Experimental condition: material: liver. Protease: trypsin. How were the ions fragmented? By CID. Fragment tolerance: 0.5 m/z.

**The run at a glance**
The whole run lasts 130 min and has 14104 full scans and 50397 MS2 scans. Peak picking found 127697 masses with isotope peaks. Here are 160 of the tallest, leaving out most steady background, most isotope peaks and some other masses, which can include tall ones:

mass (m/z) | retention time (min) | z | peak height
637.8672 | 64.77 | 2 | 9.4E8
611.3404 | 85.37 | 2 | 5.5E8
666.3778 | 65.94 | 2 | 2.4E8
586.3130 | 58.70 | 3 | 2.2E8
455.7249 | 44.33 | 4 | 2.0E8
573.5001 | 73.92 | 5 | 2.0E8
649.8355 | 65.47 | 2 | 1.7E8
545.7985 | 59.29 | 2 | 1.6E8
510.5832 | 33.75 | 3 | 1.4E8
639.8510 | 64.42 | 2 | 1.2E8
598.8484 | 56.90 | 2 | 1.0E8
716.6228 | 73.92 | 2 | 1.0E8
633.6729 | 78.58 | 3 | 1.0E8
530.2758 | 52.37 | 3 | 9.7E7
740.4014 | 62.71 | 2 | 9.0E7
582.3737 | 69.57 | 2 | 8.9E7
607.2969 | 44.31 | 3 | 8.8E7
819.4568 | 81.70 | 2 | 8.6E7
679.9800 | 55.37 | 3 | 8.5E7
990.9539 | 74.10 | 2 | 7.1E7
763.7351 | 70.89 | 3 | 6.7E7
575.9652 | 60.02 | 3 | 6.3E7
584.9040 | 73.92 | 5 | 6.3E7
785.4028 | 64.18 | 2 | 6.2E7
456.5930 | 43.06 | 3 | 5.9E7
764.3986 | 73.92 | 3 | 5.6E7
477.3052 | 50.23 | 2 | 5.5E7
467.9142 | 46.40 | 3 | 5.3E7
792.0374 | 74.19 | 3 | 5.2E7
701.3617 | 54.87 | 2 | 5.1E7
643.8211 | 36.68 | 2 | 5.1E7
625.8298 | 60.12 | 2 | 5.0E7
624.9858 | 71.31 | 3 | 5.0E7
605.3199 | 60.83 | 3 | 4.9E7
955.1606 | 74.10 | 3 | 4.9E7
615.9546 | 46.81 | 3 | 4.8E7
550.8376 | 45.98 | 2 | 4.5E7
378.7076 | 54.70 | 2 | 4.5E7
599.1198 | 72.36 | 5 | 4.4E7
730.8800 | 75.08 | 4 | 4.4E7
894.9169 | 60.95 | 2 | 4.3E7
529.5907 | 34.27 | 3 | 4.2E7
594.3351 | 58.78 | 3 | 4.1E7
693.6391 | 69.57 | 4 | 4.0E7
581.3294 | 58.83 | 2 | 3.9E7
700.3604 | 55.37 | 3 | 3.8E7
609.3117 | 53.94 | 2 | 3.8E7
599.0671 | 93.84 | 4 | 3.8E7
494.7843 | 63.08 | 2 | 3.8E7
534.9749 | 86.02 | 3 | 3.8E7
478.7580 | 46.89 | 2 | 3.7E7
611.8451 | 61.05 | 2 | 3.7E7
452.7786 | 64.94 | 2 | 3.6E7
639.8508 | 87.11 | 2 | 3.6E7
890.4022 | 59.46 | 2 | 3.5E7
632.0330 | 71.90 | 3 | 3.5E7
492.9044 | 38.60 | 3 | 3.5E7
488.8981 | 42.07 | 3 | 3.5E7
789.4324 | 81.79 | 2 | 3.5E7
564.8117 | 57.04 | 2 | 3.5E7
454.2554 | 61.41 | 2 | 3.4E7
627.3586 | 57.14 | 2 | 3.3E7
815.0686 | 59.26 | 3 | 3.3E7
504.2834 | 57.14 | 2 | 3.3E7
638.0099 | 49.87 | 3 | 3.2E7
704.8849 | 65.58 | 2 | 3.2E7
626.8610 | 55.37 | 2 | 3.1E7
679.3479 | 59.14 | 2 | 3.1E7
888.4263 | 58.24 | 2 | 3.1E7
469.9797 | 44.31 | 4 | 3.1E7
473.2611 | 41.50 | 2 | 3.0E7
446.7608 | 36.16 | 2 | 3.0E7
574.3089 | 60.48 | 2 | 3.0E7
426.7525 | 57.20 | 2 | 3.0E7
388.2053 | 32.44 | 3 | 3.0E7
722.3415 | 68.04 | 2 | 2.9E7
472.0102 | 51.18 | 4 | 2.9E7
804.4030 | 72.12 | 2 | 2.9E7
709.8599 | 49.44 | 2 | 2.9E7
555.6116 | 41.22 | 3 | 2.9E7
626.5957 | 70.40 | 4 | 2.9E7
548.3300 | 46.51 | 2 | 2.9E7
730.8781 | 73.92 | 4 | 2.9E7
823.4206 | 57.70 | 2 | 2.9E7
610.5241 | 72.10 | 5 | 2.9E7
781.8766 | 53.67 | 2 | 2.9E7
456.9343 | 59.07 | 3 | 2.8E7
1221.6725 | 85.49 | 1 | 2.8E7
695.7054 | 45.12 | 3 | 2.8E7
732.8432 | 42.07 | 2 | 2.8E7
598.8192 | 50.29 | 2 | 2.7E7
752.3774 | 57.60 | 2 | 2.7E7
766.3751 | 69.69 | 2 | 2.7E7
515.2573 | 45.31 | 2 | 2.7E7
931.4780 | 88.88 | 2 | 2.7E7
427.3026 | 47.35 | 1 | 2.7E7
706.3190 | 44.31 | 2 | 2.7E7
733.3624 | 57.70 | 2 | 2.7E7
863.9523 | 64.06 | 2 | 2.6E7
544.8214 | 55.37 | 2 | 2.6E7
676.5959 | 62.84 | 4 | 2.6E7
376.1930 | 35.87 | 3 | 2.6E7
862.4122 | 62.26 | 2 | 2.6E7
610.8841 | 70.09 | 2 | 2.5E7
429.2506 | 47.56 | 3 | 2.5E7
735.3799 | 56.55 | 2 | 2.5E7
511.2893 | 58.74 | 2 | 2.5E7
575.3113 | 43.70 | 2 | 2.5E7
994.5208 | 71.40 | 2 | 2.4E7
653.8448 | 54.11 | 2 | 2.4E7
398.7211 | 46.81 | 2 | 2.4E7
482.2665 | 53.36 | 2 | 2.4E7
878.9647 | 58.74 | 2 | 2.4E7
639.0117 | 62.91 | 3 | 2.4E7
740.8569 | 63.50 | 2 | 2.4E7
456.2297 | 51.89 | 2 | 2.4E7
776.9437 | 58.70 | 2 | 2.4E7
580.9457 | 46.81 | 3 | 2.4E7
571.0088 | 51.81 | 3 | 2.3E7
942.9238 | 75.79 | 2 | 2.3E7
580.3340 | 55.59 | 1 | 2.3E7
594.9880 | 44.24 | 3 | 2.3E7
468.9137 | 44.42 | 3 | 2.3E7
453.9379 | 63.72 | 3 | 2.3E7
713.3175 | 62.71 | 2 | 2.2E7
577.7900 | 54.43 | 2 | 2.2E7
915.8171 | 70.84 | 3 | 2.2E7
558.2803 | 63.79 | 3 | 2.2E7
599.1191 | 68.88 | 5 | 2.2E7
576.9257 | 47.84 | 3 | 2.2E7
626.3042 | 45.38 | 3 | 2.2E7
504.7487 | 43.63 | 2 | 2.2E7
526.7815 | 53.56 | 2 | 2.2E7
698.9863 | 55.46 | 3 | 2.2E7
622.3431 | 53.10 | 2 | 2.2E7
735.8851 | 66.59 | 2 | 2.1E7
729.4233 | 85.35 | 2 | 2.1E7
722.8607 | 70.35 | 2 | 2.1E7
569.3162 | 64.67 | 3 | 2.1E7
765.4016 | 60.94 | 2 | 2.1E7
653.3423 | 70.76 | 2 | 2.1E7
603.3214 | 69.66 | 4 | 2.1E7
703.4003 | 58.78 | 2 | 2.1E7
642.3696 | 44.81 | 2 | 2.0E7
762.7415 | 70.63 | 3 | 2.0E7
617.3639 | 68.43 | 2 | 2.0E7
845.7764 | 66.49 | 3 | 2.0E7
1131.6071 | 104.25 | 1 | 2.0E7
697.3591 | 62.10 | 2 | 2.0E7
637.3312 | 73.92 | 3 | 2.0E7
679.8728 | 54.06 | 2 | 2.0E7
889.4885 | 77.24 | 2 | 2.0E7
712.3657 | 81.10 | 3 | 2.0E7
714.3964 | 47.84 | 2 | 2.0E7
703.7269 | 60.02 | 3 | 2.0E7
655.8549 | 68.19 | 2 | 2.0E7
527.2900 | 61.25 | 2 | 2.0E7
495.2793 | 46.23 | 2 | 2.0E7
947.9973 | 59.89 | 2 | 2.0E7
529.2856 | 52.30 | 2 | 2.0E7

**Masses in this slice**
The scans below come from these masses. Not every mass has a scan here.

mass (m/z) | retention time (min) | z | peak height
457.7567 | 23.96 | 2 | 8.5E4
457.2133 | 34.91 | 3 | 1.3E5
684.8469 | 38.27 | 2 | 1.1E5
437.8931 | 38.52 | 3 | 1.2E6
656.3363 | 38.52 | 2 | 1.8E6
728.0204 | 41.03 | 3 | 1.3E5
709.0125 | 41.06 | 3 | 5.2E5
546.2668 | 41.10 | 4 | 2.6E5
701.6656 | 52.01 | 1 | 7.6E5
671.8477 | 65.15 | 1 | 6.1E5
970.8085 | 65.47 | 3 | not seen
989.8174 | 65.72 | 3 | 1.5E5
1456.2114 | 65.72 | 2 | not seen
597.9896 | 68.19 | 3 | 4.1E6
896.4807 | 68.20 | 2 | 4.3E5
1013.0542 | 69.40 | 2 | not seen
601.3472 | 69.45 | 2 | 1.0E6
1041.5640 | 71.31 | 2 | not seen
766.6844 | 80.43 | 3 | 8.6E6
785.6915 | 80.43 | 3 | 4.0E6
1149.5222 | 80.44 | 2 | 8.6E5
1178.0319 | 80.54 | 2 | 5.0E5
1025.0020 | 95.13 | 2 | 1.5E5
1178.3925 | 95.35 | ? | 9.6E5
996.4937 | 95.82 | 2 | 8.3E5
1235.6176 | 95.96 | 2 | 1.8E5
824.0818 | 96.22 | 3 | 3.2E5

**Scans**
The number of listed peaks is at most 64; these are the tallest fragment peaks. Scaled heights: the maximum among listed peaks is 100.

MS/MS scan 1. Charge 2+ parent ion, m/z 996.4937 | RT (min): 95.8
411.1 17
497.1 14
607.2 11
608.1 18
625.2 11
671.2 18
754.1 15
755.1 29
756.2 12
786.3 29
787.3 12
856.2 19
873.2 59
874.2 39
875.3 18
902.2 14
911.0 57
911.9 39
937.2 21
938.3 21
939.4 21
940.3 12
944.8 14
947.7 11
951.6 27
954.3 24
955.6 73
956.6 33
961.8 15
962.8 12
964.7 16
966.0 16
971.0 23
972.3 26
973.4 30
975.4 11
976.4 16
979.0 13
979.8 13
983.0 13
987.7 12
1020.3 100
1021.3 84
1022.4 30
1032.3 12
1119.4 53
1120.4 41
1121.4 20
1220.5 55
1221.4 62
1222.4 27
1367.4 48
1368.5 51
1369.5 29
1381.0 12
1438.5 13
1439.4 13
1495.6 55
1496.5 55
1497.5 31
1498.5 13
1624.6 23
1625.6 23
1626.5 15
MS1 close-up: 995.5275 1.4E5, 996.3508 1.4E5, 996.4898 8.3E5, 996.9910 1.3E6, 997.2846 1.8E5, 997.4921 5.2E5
Assignments: 411.1 = y3 | 671.2 = y5 | 786.3 = y6 | 1020.3 = y8 | 1119.4 = y9 | 1220.5 = y10 | 1367.4 = y11 | 1438.5 = y12 | 1495.6 = y13 | 1624.6 = y14 | 911.0 = y16²⁺ | 497.1 = b5 | 625.2 = b7 | 972.3 = b10 | 607.2 = b7-H2O | 608.1 = b7-NH3 | 754.1 = b8-H2O | 755.1 = b8-NH3 | 954.3 = b10-H2O | 856.2 = b9-NH3 or y7-NH3 | 873.2 = y7 or b9 | 756.2 = b8-NH3 M+1 | 787.3 = y6 M+1 | 1120.4 = y9 M+1 | 1439.4 = y12 M+1 | 1496.5 = y13 M+1 | 1625.6 = y14 M+1
ID: NGPVEGAFTVFSDFLTYK
Probability correct: 0.99

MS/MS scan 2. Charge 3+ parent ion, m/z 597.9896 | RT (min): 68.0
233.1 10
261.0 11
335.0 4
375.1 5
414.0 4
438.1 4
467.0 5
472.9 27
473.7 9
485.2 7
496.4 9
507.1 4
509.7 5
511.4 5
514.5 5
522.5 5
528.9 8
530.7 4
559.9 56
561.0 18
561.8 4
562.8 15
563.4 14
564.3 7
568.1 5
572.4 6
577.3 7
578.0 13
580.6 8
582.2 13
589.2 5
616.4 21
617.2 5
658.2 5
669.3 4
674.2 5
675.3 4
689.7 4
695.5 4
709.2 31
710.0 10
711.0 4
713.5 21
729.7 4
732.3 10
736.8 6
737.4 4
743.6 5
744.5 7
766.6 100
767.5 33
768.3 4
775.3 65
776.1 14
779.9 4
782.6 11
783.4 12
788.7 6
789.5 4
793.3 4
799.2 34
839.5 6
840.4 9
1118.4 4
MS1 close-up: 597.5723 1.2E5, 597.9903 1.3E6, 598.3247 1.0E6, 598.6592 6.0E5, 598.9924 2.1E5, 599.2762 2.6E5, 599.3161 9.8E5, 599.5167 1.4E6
Assignments: 1118.4 = y10 | 559.9 = y10²⁺ | 616.4 = y11²⁺ | 709.2 = y12²⁺ | 766.6 = y13²⁺ | 840.4 = y14²⁺ | 261.0 = b2 | 375.1 = b3 | 775.3 = b13²⁺ | 233.1 = a2
ID: LFNWIPQNDLLGHPK
Probability correct: 0.95

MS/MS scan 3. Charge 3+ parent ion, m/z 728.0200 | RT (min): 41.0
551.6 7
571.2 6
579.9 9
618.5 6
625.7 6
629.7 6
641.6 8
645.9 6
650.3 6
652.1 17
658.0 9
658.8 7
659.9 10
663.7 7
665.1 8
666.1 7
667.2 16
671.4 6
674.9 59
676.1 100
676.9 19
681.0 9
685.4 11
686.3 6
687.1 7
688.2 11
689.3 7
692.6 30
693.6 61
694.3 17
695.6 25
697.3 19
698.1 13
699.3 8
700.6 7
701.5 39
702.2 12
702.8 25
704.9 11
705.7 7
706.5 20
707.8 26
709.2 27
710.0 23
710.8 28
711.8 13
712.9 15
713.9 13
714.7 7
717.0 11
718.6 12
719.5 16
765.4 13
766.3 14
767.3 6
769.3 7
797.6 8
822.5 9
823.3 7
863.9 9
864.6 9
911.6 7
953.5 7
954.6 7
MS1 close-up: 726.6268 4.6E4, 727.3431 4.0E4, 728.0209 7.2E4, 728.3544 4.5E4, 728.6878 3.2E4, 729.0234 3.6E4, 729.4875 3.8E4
Assignments: no ion series assigned
ID: not identified

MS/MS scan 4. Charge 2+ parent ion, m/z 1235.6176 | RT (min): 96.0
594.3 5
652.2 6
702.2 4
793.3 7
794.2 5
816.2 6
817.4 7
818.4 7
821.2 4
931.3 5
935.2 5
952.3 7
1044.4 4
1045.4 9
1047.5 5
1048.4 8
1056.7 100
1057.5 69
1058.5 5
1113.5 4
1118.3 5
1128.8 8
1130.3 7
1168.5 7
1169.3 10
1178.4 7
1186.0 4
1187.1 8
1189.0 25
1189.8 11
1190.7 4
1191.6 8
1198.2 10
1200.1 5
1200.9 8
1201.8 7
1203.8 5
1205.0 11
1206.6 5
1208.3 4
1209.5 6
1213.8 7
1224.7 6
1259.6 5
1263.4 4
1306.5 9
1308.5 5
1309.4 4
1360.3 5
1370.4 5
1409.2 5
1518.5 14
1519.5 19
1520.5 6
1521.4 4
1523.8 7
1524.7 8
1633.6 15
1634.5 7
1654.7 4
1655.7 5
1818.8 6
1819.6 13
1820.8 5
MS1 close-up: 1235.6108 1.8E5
Assignments: 931.3 = y7 | 1044.4 = y8 | 1308.5 = y10 | 1518.5 = y12 | 1818.8 = y14 | 1056.7 = y17²⁺ | 1130.3 = y18²⁺ | 652.2 = b6 | 952.3 = b8 | 1654.7 = b14 | 1309.4 = y10 M+1 | 1655.7 = b14 M+1
ID: (cam)-GPFPPVWNPITYLDNNNLWR
Probability correct: 0.70

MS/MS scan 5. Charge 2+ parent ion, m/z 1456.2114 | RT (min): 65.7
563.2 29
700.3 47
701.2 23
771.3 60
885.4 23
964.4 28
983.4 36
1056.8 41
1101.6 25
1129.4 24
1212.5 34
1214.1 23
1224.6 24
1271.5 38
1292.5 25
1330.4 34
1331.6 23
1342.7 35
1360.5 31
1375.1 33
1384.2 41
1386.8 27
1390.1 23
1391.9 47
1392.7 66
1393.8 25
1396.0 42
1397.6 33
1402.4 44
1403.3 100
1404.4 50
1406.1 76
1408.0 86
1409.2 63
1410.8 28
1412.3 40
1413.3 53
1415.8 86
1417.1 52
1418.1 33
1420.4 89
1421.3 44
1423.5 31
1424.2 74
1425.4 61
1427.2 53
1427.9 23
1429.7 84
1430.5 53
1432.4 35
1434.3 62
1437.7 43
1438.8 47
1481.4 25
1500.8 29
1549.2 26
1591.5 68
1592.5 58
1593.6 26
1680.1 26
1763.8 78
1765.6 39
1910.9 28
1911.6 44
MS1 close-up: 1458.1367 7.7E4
Assignments: 563.2 = y6 | 700.3 = y7 | 771.3 = y8 | 983.4 = y10 | 1212.5 = y12 | 1591.5 = y15 | 1763.8 = y17 | 1910.9 = y18 | 1129.4 = b11-H2O | 701.2 = y7 M+1 | 1592.5 = y15 M+1
ID: ELQAGTSLSLFGDSYETQVIAHGQGSSK isolated at M+1
Probability correct: 0.90

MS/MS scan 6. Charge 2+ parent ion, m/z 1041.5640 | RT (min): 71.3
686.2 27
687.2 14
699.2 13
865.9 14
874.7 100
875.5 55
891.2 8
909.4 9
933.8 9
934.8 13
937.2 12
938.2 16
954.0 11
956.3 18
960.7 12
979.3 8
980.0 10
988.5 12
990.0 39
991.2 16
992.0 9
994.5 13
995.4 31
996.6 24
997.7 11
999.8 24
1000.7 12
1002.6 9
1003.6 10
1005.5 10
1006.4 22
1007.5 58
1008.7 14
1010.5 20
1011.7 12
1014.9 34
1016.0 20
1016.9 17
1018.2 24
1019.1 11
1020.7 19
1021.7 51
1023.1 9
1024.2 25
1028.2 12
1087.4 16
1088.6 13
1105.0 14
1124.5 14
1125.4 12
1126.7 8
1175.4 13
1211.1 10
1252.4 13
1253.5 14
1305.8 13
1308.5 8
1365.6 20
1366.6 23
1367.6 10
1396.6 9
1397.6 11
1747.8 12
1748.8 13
Assignments: 686.2 = y6 | 995.4 = y9 | 1124.5 = y10 | 1252.4 = y11 | 1365.6 = y12 | 1747.8 = y16 | 874.7 = y16²⁺ | 1087.4 = b9 | 1396.6 = b12 | 699.2 = b6-H2O | 687.2 = y6 M+1 | 996.6 = y9 M+1 | 1088.6 = b9 M+1 | 1125.4 = y10 M+1 | 1748.8 = y16 M+1
ID: (cam)-NYPATIIQEPLVLTEPAR
Probability correct: 0.35

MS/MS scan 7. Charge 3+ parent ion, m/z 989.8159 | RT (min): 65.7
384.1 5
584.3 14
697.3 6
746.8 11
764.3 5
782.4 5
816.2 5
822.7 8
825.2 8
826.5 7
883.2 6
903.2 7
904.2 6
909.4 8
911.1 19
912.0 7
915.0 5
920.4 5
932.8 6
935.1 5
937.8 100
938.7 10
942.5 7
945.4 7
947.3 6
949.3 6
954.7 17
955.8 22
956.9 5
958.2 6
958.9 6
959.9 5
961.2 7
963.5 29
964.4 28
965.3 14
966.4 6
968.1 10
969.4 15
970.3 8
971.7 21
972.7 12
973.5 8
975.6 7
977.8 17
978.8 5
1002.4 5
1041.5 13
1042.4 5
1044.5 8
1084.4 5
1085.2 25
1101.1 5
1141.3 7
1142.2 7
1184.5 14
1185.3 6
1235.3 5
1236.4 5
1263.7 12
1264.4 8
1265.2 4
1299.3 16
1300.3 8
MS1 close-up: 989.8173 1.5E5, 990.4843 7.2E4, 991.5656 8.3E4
Assignments: 911.1 = y17²⁺ | 1041.5 = y19²⁺ | 1141.3 = y21²⁺ | 1184.5 = y22²⁺ | 1235.3 = y23²⁺ | 1263.7 = y24²⁺ | 1299.3 = y25²⁺ | 782.4 = b8-H2O
ID: ELQAGTSLSLFGDSYETQVIAH(cam)GQGSSK
Probability correct: 0.20
Runners-up: ELQAGTSLSLFGDSYE(cam)TQVIAHGQGSSK 0.10
Same sequence; the site is what is uncertain.

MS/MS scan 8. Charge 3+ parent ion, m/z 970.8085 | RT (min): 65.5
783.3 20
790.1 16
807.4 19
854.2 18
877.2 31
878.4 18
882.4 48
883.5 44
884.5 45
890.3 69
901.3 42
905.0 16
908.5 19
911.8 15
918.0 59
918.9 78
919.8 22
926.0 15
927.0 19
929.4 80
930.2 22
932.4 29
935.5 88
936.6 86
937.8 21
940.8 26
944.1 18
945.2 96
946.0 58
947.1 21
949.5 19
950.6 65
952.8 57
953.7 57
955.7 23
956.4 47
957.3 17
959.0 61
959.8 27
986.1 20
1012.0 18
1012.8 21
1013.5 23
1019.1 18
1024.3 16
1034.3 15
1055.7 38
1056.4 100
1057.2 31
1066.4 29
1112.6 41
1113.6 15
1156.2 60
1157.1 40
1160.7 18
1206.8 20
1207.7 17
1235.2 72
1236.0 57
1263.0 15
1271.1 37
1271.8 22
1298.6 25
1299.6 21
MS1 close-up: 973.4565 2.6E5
Assignments: 884.5 = y9 | 854.2 = y16²⁺ | 882.4 = y17²⁺ | 956.4 = y18²⁺ | 1012.8 = y19²⁺ | 1056.4 = y20²⁺ | 1112.6 = y21²⁺ | 1156.2 = y22²⁺ | 1206.8 = y23²⁺ | 1235.2 = y24²⁺ | 1271.1 = y25²⁺ | 890.3 = y26³⁺ | 783.3 = b8-NH3
ID: ELQAGTSLSLFGDSYETQVIAHGQGSSK
Probability correct: 0.90

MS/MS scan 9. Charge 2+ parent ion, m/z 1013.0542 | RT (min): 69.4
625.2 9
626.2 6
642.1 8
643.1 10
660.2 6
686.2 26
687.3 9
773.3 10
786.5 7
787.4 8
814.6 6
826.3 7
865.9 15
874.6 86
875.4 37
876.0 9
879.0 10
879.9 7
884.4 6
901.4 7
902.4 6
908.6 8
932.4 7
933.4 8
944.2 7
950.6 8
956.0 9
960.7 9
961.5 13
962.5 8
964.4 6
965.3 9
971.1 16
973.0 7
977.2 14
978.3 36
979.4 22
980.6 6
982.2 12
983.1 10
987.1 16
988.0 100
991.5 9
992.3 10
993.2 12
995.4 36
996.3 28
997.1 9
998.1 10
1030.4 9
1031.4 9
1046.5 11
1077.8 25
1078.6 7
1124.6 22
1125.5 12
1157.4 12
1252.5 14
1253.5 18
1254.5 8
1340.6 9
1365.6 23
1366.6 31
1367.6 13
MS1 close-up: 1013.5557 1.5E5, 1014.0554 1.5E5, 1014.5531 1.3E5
Assignments: 686.2 = y6 | 995.4 = y9 | 1124.6 = y10 | 1252.5 = y11 | 1365.6 = y12 | 874.6 = y16²⁺ | 956.0 = y17²⁺ | 660.2 = b6 | 773.3 = b7 | 901.4 = b8 | 1030.4 = b9 | 642.1 = b6-H2O | 643.1 = b6-NH3 | 884.4 = b8-NH3 | 687.3 = y6 M+1 | 996.3 = y9 M+1 | 1125.5 = y10 M+1
ID: NYPATIIQEPLVLTEPAR
Probability correct: 0.90

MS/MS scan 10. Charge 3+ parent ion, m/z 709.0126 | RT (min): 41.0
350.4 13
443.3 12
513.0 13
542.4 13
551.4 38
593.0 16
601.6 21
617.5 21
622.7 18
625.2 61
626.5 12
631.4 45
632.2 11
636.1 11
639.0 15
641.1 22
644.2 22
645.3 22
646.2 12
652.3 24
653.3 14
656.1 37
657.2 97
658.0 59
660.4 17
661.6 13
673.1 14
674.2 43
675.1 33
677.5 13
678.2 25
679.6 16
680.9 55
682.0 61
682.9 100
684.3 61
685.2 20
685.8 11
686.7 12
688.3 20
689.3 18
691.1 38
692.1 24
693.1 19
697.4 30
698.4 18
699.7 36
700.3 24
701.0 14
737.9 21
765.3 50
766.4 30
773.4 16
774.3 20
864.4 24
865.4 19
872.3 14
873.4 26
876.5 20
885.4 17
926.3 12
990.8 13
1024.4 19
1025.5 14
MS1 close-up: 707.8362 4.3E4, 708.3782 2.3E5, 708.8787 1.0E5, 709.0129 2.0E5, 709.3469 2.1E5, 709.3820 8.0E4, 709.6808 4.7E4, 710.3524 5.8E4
Assignments: 652.3 = y5 | 765.3 = y6 | 1024.4 = y8 | 350.4 = b6²⁺ | 885.4 = b8 | 443.3 = b8²⁺ | 551.4 = b10²⁺ | 631.4 = b11²⁺ | 680.9 = b12²⁺ | 864.4 = y7 or y15²⁺ | 766.4 = y6 M+1 | 1025.5 = y8 M+1
ID: KLRGEDGESEC(cam)VINYVEK
Probability correct: 0.90

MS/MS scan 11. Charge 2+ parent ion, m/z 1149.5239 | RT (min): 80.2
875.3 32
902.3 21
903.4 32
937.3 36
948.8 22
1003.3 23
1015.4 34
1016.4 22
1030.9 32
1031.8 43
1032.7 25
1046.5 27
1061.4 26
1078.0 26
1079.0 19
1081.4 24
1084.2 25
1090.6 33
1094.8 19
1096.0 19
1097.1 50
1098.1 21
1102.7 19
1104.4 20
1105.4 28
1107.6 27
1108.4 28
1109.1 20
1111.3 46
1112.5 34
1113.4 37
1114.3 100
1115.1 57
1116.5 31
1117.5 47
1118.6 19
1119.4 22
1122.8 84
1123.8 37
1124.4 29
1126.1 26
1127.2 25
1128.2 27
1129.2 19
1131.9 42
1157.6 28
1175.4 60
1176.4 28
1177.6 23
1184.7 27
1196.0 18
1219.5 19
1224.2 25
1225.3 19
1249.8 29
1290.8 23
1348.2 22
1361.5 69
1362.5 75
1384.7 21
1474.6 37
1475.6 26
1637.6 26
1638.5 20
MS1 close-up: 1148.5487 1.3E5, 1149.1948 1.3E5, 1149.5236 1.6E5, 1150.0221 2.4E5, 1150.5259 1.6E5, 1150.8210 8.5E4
Assignments: 902.3 = y7 | 1015.4 = y8 | 1175.4 = y9 | 1361.5 = y10 | 1474.6 = y11 | 1637.6 = y12 | 937.3 = b8 | 1105.4 = b9-H2O | 1016.4 = y8 M+1 | 1176.4 = y9 M+1 | 1475.6 = y11 M+1 | 1638.5 = y12 M+1
ID: GETDEEYLWC(cam)IEQTLHFK
Probability correct: 0.90

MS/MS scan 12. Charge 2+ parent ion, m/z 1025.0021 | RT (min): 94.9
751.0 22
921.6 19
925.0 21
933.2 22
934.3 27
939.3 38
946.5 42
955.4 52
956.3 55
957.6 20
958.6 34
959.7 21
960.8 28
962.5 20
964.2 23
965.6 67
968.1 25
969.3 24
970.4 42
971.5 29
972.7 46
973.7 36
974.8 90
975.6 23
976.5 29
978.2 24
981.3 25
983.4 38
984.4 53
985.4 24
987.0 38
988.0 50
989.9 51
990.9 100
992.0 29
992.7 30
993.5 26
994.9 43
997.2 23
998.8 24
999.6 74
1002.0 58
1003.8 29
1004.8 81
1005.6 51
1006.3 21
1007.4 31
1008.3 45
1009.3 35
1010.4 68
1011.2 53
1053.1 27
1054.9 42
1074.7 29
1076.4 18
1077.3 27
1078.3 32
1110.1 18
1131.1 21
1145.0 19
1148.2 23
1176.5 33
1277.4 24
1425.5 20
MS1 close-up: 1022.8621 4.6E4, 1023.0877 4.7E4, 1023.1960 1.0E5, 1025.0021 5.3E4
Assignments: 1077.3 = y8 | 1176.5 = y9 | 968.1 = y17²⁺ | 972.7 = b10 | 973.7 = b10 M+1
ID: NGPVEGAFTVFSD(cam)FLTYK
Probability correct: 0.30

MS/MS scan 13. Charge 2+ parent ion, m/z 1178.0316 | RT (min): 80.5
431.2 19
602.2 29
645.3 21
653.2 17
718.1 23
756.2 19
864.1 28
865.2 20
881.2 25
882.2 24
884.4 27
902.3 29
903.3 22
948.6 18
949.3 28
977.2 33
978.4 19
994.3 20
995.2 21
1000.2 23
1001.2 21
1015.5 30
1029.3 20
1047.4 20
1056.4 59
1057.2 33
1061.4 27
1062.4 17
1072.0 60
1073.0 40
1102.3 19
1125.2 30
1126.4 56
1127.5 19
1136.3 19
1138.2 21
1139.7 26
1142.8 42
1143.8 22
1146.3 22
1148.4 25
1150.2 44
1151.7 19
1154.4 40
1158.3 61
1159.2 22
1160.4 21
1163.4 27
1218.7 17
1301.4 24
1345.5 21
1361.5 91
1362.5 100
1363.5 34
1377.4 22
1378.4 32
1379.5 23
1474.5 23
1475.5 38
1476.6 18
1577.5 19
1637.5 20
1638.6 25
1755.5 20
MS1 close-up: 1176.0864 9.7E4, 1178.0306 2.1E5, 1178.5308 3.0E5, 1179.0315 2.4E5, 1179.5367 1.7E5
Assignments: 431.2 = y3 | 645.3 = y5 | 902.3 = y7 | 1015.5 = y8 | 1361.5 = y10 | 1474.5 = y11 | 1637.5 = y12 | 948.6 = y14²⁺ | 1056.4 = y16²⁺ | 718.1 = b6 | 881.2 = b7 | 994.3 = b8 | 756.2 = y6-NH3 | 884.4 = y7-H2O or y13²⁺ | 1638.6 = y12 M+1
ID: (cam)-GETDEEYLWC(cam)IEQTLHFK
Probability correct: 0.45
Runners-up: GE(cam)TDEEYLWC(cam)IEQTLHFK 0.20
Same sequence; the site is what is uncertain.

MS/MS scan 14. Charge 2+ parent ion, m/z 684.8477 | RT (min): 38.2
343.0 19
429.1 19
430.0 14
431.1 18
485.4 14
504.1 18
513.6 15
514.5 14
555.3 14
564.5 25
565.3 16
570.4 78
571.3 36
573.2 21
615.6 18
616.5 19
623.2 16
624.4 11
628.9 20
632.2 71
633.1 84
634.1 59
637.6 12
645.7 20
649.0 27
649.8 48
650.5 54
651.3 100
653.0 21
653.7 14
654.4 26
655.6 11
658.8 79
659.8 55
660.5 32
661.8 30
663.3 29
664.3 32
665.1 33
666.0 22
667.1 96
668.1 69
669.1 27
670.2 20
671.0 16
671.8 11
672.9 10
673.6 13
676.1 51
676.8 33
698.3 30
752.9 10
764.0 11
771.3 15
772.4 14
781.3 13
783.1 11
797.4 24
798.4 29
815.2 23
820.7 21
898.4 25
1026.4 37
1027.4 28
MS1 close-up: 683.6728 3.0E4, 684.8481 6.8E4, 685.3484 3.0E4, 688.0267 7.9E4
Assignments: 504.1 = y4 | 698.3 = y5 | 797.4 = y6 | 898.4 = y7 | 485.4 = y8²⁺ | 1026.4 = y9 | 570.4 = y10²⁺ | 343.0 = b3 | 555.3 = b6-NH3 | 676.1 = p-H2O²⁺ | 1027.4 = y9 M+1
ID: NDIGATVH(cam)ELSR
Probability correct: 0.70

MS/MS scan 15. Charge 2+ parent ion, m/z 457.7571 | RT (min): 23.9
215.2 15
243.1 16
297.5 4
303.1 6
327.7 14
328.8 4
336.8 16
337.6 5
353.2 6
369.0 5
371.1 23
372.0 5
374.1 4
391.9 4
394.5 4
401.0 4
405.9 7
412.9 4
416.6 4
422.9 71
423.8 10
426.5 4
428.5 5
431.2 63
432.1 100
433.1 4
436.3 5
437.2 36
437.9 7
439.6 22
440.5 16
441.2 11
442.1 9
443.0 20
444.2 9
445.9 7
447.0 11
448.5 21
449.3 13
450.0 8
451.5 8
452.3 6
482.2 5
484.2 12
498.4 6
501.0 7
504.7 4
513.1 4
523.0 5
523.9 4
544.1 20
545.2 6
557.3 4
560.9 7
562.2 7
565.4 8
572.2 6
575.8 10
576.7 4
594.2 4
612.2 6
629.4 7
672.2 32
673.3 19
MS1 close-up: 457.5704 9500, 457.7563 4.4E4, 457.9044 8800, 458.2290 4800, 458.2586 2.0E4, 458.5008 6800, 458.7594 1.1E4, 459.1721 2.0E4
Assignments: 303.1 = y2 | 374.1 = y3 | 431.2 = y4 | 544.1 = y5 | 672.2 = y6 | 336.8 = y6²⁺ | 243.1 = b2 | 371.1 = b3 | 484.2 = b4 | 612.2 = b6 | 353.2 = b3-H2O | 594.2 = b6-H2O | 215.2 = a2 | 372.0 = b3 M+1 | 545.2 = y5 M+1 | 673.3 = y6 M+1
ID: LEQLGAQR
Probability correct: 0.85

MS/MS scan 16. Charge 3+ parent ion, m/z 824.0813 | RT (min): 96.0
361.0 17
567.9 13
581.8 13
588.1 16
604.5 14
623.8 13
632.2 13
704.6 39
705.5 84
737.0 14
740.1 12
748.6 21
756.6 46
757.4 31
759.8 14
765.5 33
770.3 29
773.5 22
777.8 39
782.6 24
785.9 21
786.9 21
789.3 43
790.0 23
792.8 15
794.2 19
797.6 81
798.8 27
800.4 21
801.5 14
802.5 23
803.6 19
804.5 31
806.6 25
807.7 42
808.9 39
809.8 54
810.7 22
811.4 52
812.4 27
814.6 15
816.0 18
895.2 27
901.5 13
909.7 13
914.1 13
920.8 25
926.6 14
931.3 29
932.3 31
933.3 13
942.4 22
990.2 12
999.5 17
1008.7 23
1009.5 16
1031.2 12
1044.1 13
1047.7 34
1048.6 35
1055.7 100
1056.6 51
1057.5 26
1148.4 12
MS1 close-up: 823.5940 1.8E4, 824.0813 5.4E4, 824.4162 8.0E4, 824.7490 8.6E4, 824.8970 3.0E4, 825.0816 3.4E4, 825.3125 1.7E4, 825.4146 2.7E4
Assignments: 361.0 = y2 | 588.1 = y4 | 931.3 = y7 | 604.5 = y9²⁺ | 759.8 = y12²⁺ | 581.8 = b10²⁺ | 770.3 = b13²⁺ | 942.4 = b16²⁺ | 1055.7 = b18²⁺ | 990.2 = b17-H2O²⁺
ID: (cam)-GPFPPVWNPITYLDNNNLWR
Probability correct: 0.35

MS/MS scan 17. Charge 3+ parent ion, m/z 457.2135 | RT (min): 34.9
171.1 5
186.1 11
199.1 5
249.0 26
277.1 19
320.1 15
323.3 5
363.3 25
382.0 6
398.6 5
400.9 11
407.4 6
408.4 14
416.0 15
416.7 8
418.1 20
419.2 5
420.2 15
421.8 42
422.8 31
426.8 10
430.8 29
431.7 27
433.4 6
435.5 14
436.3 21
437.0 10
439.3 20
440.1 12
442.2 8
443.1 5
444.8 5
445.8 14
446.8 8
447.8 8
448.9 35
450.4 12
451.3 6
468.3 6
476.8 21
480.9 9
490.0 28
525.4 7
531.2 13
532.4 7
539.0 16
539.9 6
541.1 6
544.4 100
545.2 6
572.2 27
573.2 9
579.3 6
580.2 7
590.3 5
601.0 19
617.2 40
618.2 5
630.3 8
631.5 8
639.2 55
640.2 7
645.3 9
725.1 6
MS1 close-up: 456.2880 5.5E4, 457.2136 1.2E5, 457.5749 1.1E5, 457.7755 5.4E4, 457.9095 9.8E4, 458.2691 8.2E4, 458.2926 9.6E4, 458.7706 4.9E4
Assignments: 418.1 = y3 | 531.2 = y4 | 645.3 = y5 | 323.3 = y5²⁺ | 416.7 = y6²⁺ | 468.3 = b4 | 420.2 = b7²⁺ | 476.8 = b8²⁺ | 363.3 = b6²⁺ or b3-H2O | 419.2 = y3 M+1
ID: (cam)-HGESAWNLENR
Probability correct: 0.50
Runners-up: H(cam)GESAWNLENR 0.20; HGE(cam)SAWNLENR 0.05
Same sequence; the site is what is uncertain.

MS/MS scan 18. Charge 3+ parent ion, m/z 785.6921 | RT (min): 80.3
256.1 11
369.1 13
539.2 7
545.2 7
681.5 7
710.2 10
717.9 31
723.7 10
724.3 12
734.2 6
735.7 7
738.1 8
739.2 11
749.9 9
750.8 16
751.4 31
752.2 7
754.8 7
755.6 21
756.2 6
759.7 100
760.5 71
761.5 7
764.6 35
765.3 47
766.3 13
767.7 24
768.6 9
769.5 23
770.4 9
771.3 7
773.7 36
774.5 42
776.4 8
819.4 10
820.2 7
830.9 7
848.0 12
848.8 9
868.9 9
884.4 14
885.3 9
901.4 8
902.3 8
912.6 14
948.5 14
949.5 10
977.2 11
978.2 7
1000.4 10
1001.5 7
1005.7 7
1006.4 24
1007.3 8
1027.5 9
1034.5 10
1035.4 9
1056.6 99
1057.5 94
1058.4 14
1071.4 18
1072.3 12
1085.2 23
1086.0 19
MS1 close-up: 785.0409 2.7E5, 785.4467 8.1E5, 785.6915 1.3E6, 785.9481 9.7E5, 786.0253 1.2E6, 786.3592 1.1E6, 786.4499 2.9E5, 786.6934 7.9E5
Assignments: 773.7 = y6 | 681.5 = y10²⁺ | 738.1 = y11²⁺ | 819.4 = y12²⁺ | 948.5 = y14²⁺ | 1006.4 = y15²⁺ | 1056.6 = y16²⁺ | 884.4 = y7-H2O or y13²⁺
ID: (cam)-GETDEEYLWC(cam)IEQTLHFK
Probability correct: 0.25
Runners-up: GETD(cam)EEYLWC(cam)IEQTLHFK 0.10; GE(cam)TDEEYLWC(cam)IEQTLHFK 0.05; GETDEE(cam)YLWC(cam)IEQTLHFK 0.05
Same sequence; the site is what is uncertain.

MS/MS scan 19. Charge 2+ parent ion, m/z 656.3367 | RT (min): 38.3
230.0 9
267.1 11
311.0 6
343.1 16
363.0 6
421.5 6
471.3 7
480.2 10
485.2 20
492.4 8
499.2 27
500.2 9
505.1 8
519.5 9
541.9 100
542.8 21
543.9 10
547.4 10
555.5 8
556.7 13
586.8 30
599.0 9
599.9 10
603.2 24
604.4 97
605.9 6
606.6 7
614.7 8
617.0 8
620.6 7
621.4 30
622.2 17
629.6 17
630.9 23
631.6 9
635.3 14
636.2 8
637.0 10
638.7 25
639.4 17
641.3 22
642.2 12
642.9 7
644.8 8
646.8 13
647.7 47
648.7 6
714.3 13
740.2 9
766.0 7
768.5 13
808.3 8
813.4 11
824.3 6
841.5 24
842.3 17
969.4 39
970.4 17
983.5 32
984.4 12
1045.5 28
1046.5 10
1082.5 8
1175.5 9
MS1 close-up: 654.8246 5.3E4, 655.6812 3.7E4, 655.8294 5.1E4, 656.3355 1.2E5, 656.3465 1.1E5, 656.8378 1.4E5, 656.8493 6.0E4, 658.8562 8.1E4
Assignments: 641.3 = y5 | 740.2 = y6 | 841.5 = y7 | 421.5 = y7²⁺ | 969.4 = y9 | 485.2 = y9²⁺ | 1082.5 = y10 | 541.9 = y10²⁺ | 230.0 = b2 | 343.1 = b3 | 471.3 = b5 | 808.3 = b8 | 824.3 = y7-NH3 | 647.7 = p-H2O²⁺ | 642.2 = y5 M+1 | 970.4 = y9 M+1
ID: NDIGATVHELSR
Probability correct: 0.99

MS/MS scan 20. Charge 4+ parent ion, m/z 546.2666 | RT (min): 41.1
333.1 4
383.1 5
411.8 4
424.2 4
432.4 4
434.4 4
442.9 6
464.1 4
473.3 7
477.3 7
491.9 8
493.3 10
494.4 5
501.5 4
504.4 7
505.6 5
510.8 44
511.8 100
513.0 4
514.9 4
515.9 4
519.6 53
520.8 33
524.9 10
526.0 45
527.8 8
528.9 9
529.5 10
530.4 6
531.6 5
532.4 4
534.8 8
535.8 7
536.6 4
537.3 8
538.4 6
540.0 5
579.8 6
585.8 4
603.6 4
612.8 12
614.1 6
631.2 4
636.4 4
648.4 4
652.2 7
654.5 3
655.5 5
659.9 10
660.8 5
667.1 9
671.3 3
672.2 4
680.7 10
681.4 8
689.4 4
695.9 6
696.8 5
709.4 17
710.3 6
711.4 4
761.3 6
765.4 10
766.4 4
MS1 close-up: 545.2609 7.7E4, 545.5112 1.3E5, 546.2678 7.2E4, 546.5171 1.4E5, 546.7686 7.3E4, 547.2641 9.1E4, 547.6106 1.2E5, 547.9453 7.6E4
Assignments: 652.2 = y5 | 765.4 = y6 | 659.9 = b11²⁺ | 709.4 = b12²⁺ | 510.8 = b13³⁺ | 766.4 = y6 M+1
ID: (cam)-KLRGEDGESEC(cam)VINYVEK
Probability correct: 0.50
Runners-up: KLRGEDGESE(cam)C(cam)VINYVEK 0.05
Same sequence; the site is what is uncertain.

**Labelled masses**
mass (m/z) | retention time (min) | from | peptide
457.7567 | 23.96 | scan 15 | LEQLGAQR
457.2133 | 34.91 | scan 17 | (cam)-HGESAWNLENR (only a guess)
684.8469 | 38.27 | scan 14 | NDIGATVH(cam)ELSR (uncertain)
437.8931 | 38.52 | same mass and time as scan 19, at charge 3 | NDIGATVHELSR
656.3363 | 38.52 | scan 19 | NDIGATVHELSR
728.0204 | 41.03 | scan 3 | unknown
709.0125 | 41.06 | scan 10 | KLRGEDGESEC(cam)VINYVEK
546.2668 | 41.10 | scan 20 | (cam)-KLRGEDGESEC(cam)VINYVEK (only a guess)
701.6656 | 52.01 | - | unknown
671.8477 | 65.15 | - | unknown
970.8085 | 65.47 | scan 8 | ELQAGTSLSLFGDSYETQVIAHGQGSSK
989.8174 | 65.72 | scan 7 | ELQAGTSLSLFGDSYETQVIAH(cam)GQGSSK (only a guess)
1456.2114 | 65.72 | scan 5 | ELQAGTSLSLFGDSYETQVIAHGQGSSK isolated at M+1
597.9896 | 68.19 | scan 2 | LFNWIPQNDLLGHPK
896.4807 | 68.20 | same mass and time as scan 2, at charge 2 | LFNWIPQNDLLGHPK
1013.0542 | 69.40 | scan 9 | NYPATIIQEPLVLTEPAR
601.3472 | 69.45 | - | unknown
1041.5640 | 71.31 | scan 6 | (cam)-NYPATIIQEPLVLTEPAR (only a guess)
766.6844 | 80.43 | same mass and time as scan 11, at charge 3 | GETDEEYLWC(cam)IEQTLHFK
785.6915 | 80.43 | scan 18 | (cam)-GETDEEYLWC(cam)IEQTLHFK (only a guess)
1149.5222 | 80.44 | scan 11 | GETDEEYLWC(cam)IEQTLHFK
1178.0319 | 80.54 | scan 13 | (cam)-GETDEEYLWC(cam)IEQTLHFK (only a guess)
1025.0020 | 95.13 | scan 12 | NGPVEGAFTVFSD(cam)FLTYK (only a guess)
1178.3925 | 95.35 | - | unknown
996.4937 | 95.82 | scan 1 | NGPVEGAFTVFSDFLTYK
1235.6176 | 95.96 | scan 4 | (cam)-GPFPPVWNPITYLDNNNLWR (uncertain)
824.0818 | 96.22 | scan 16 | (cam)-GPFPPVWNPITYLDNNNLWR (only a guess)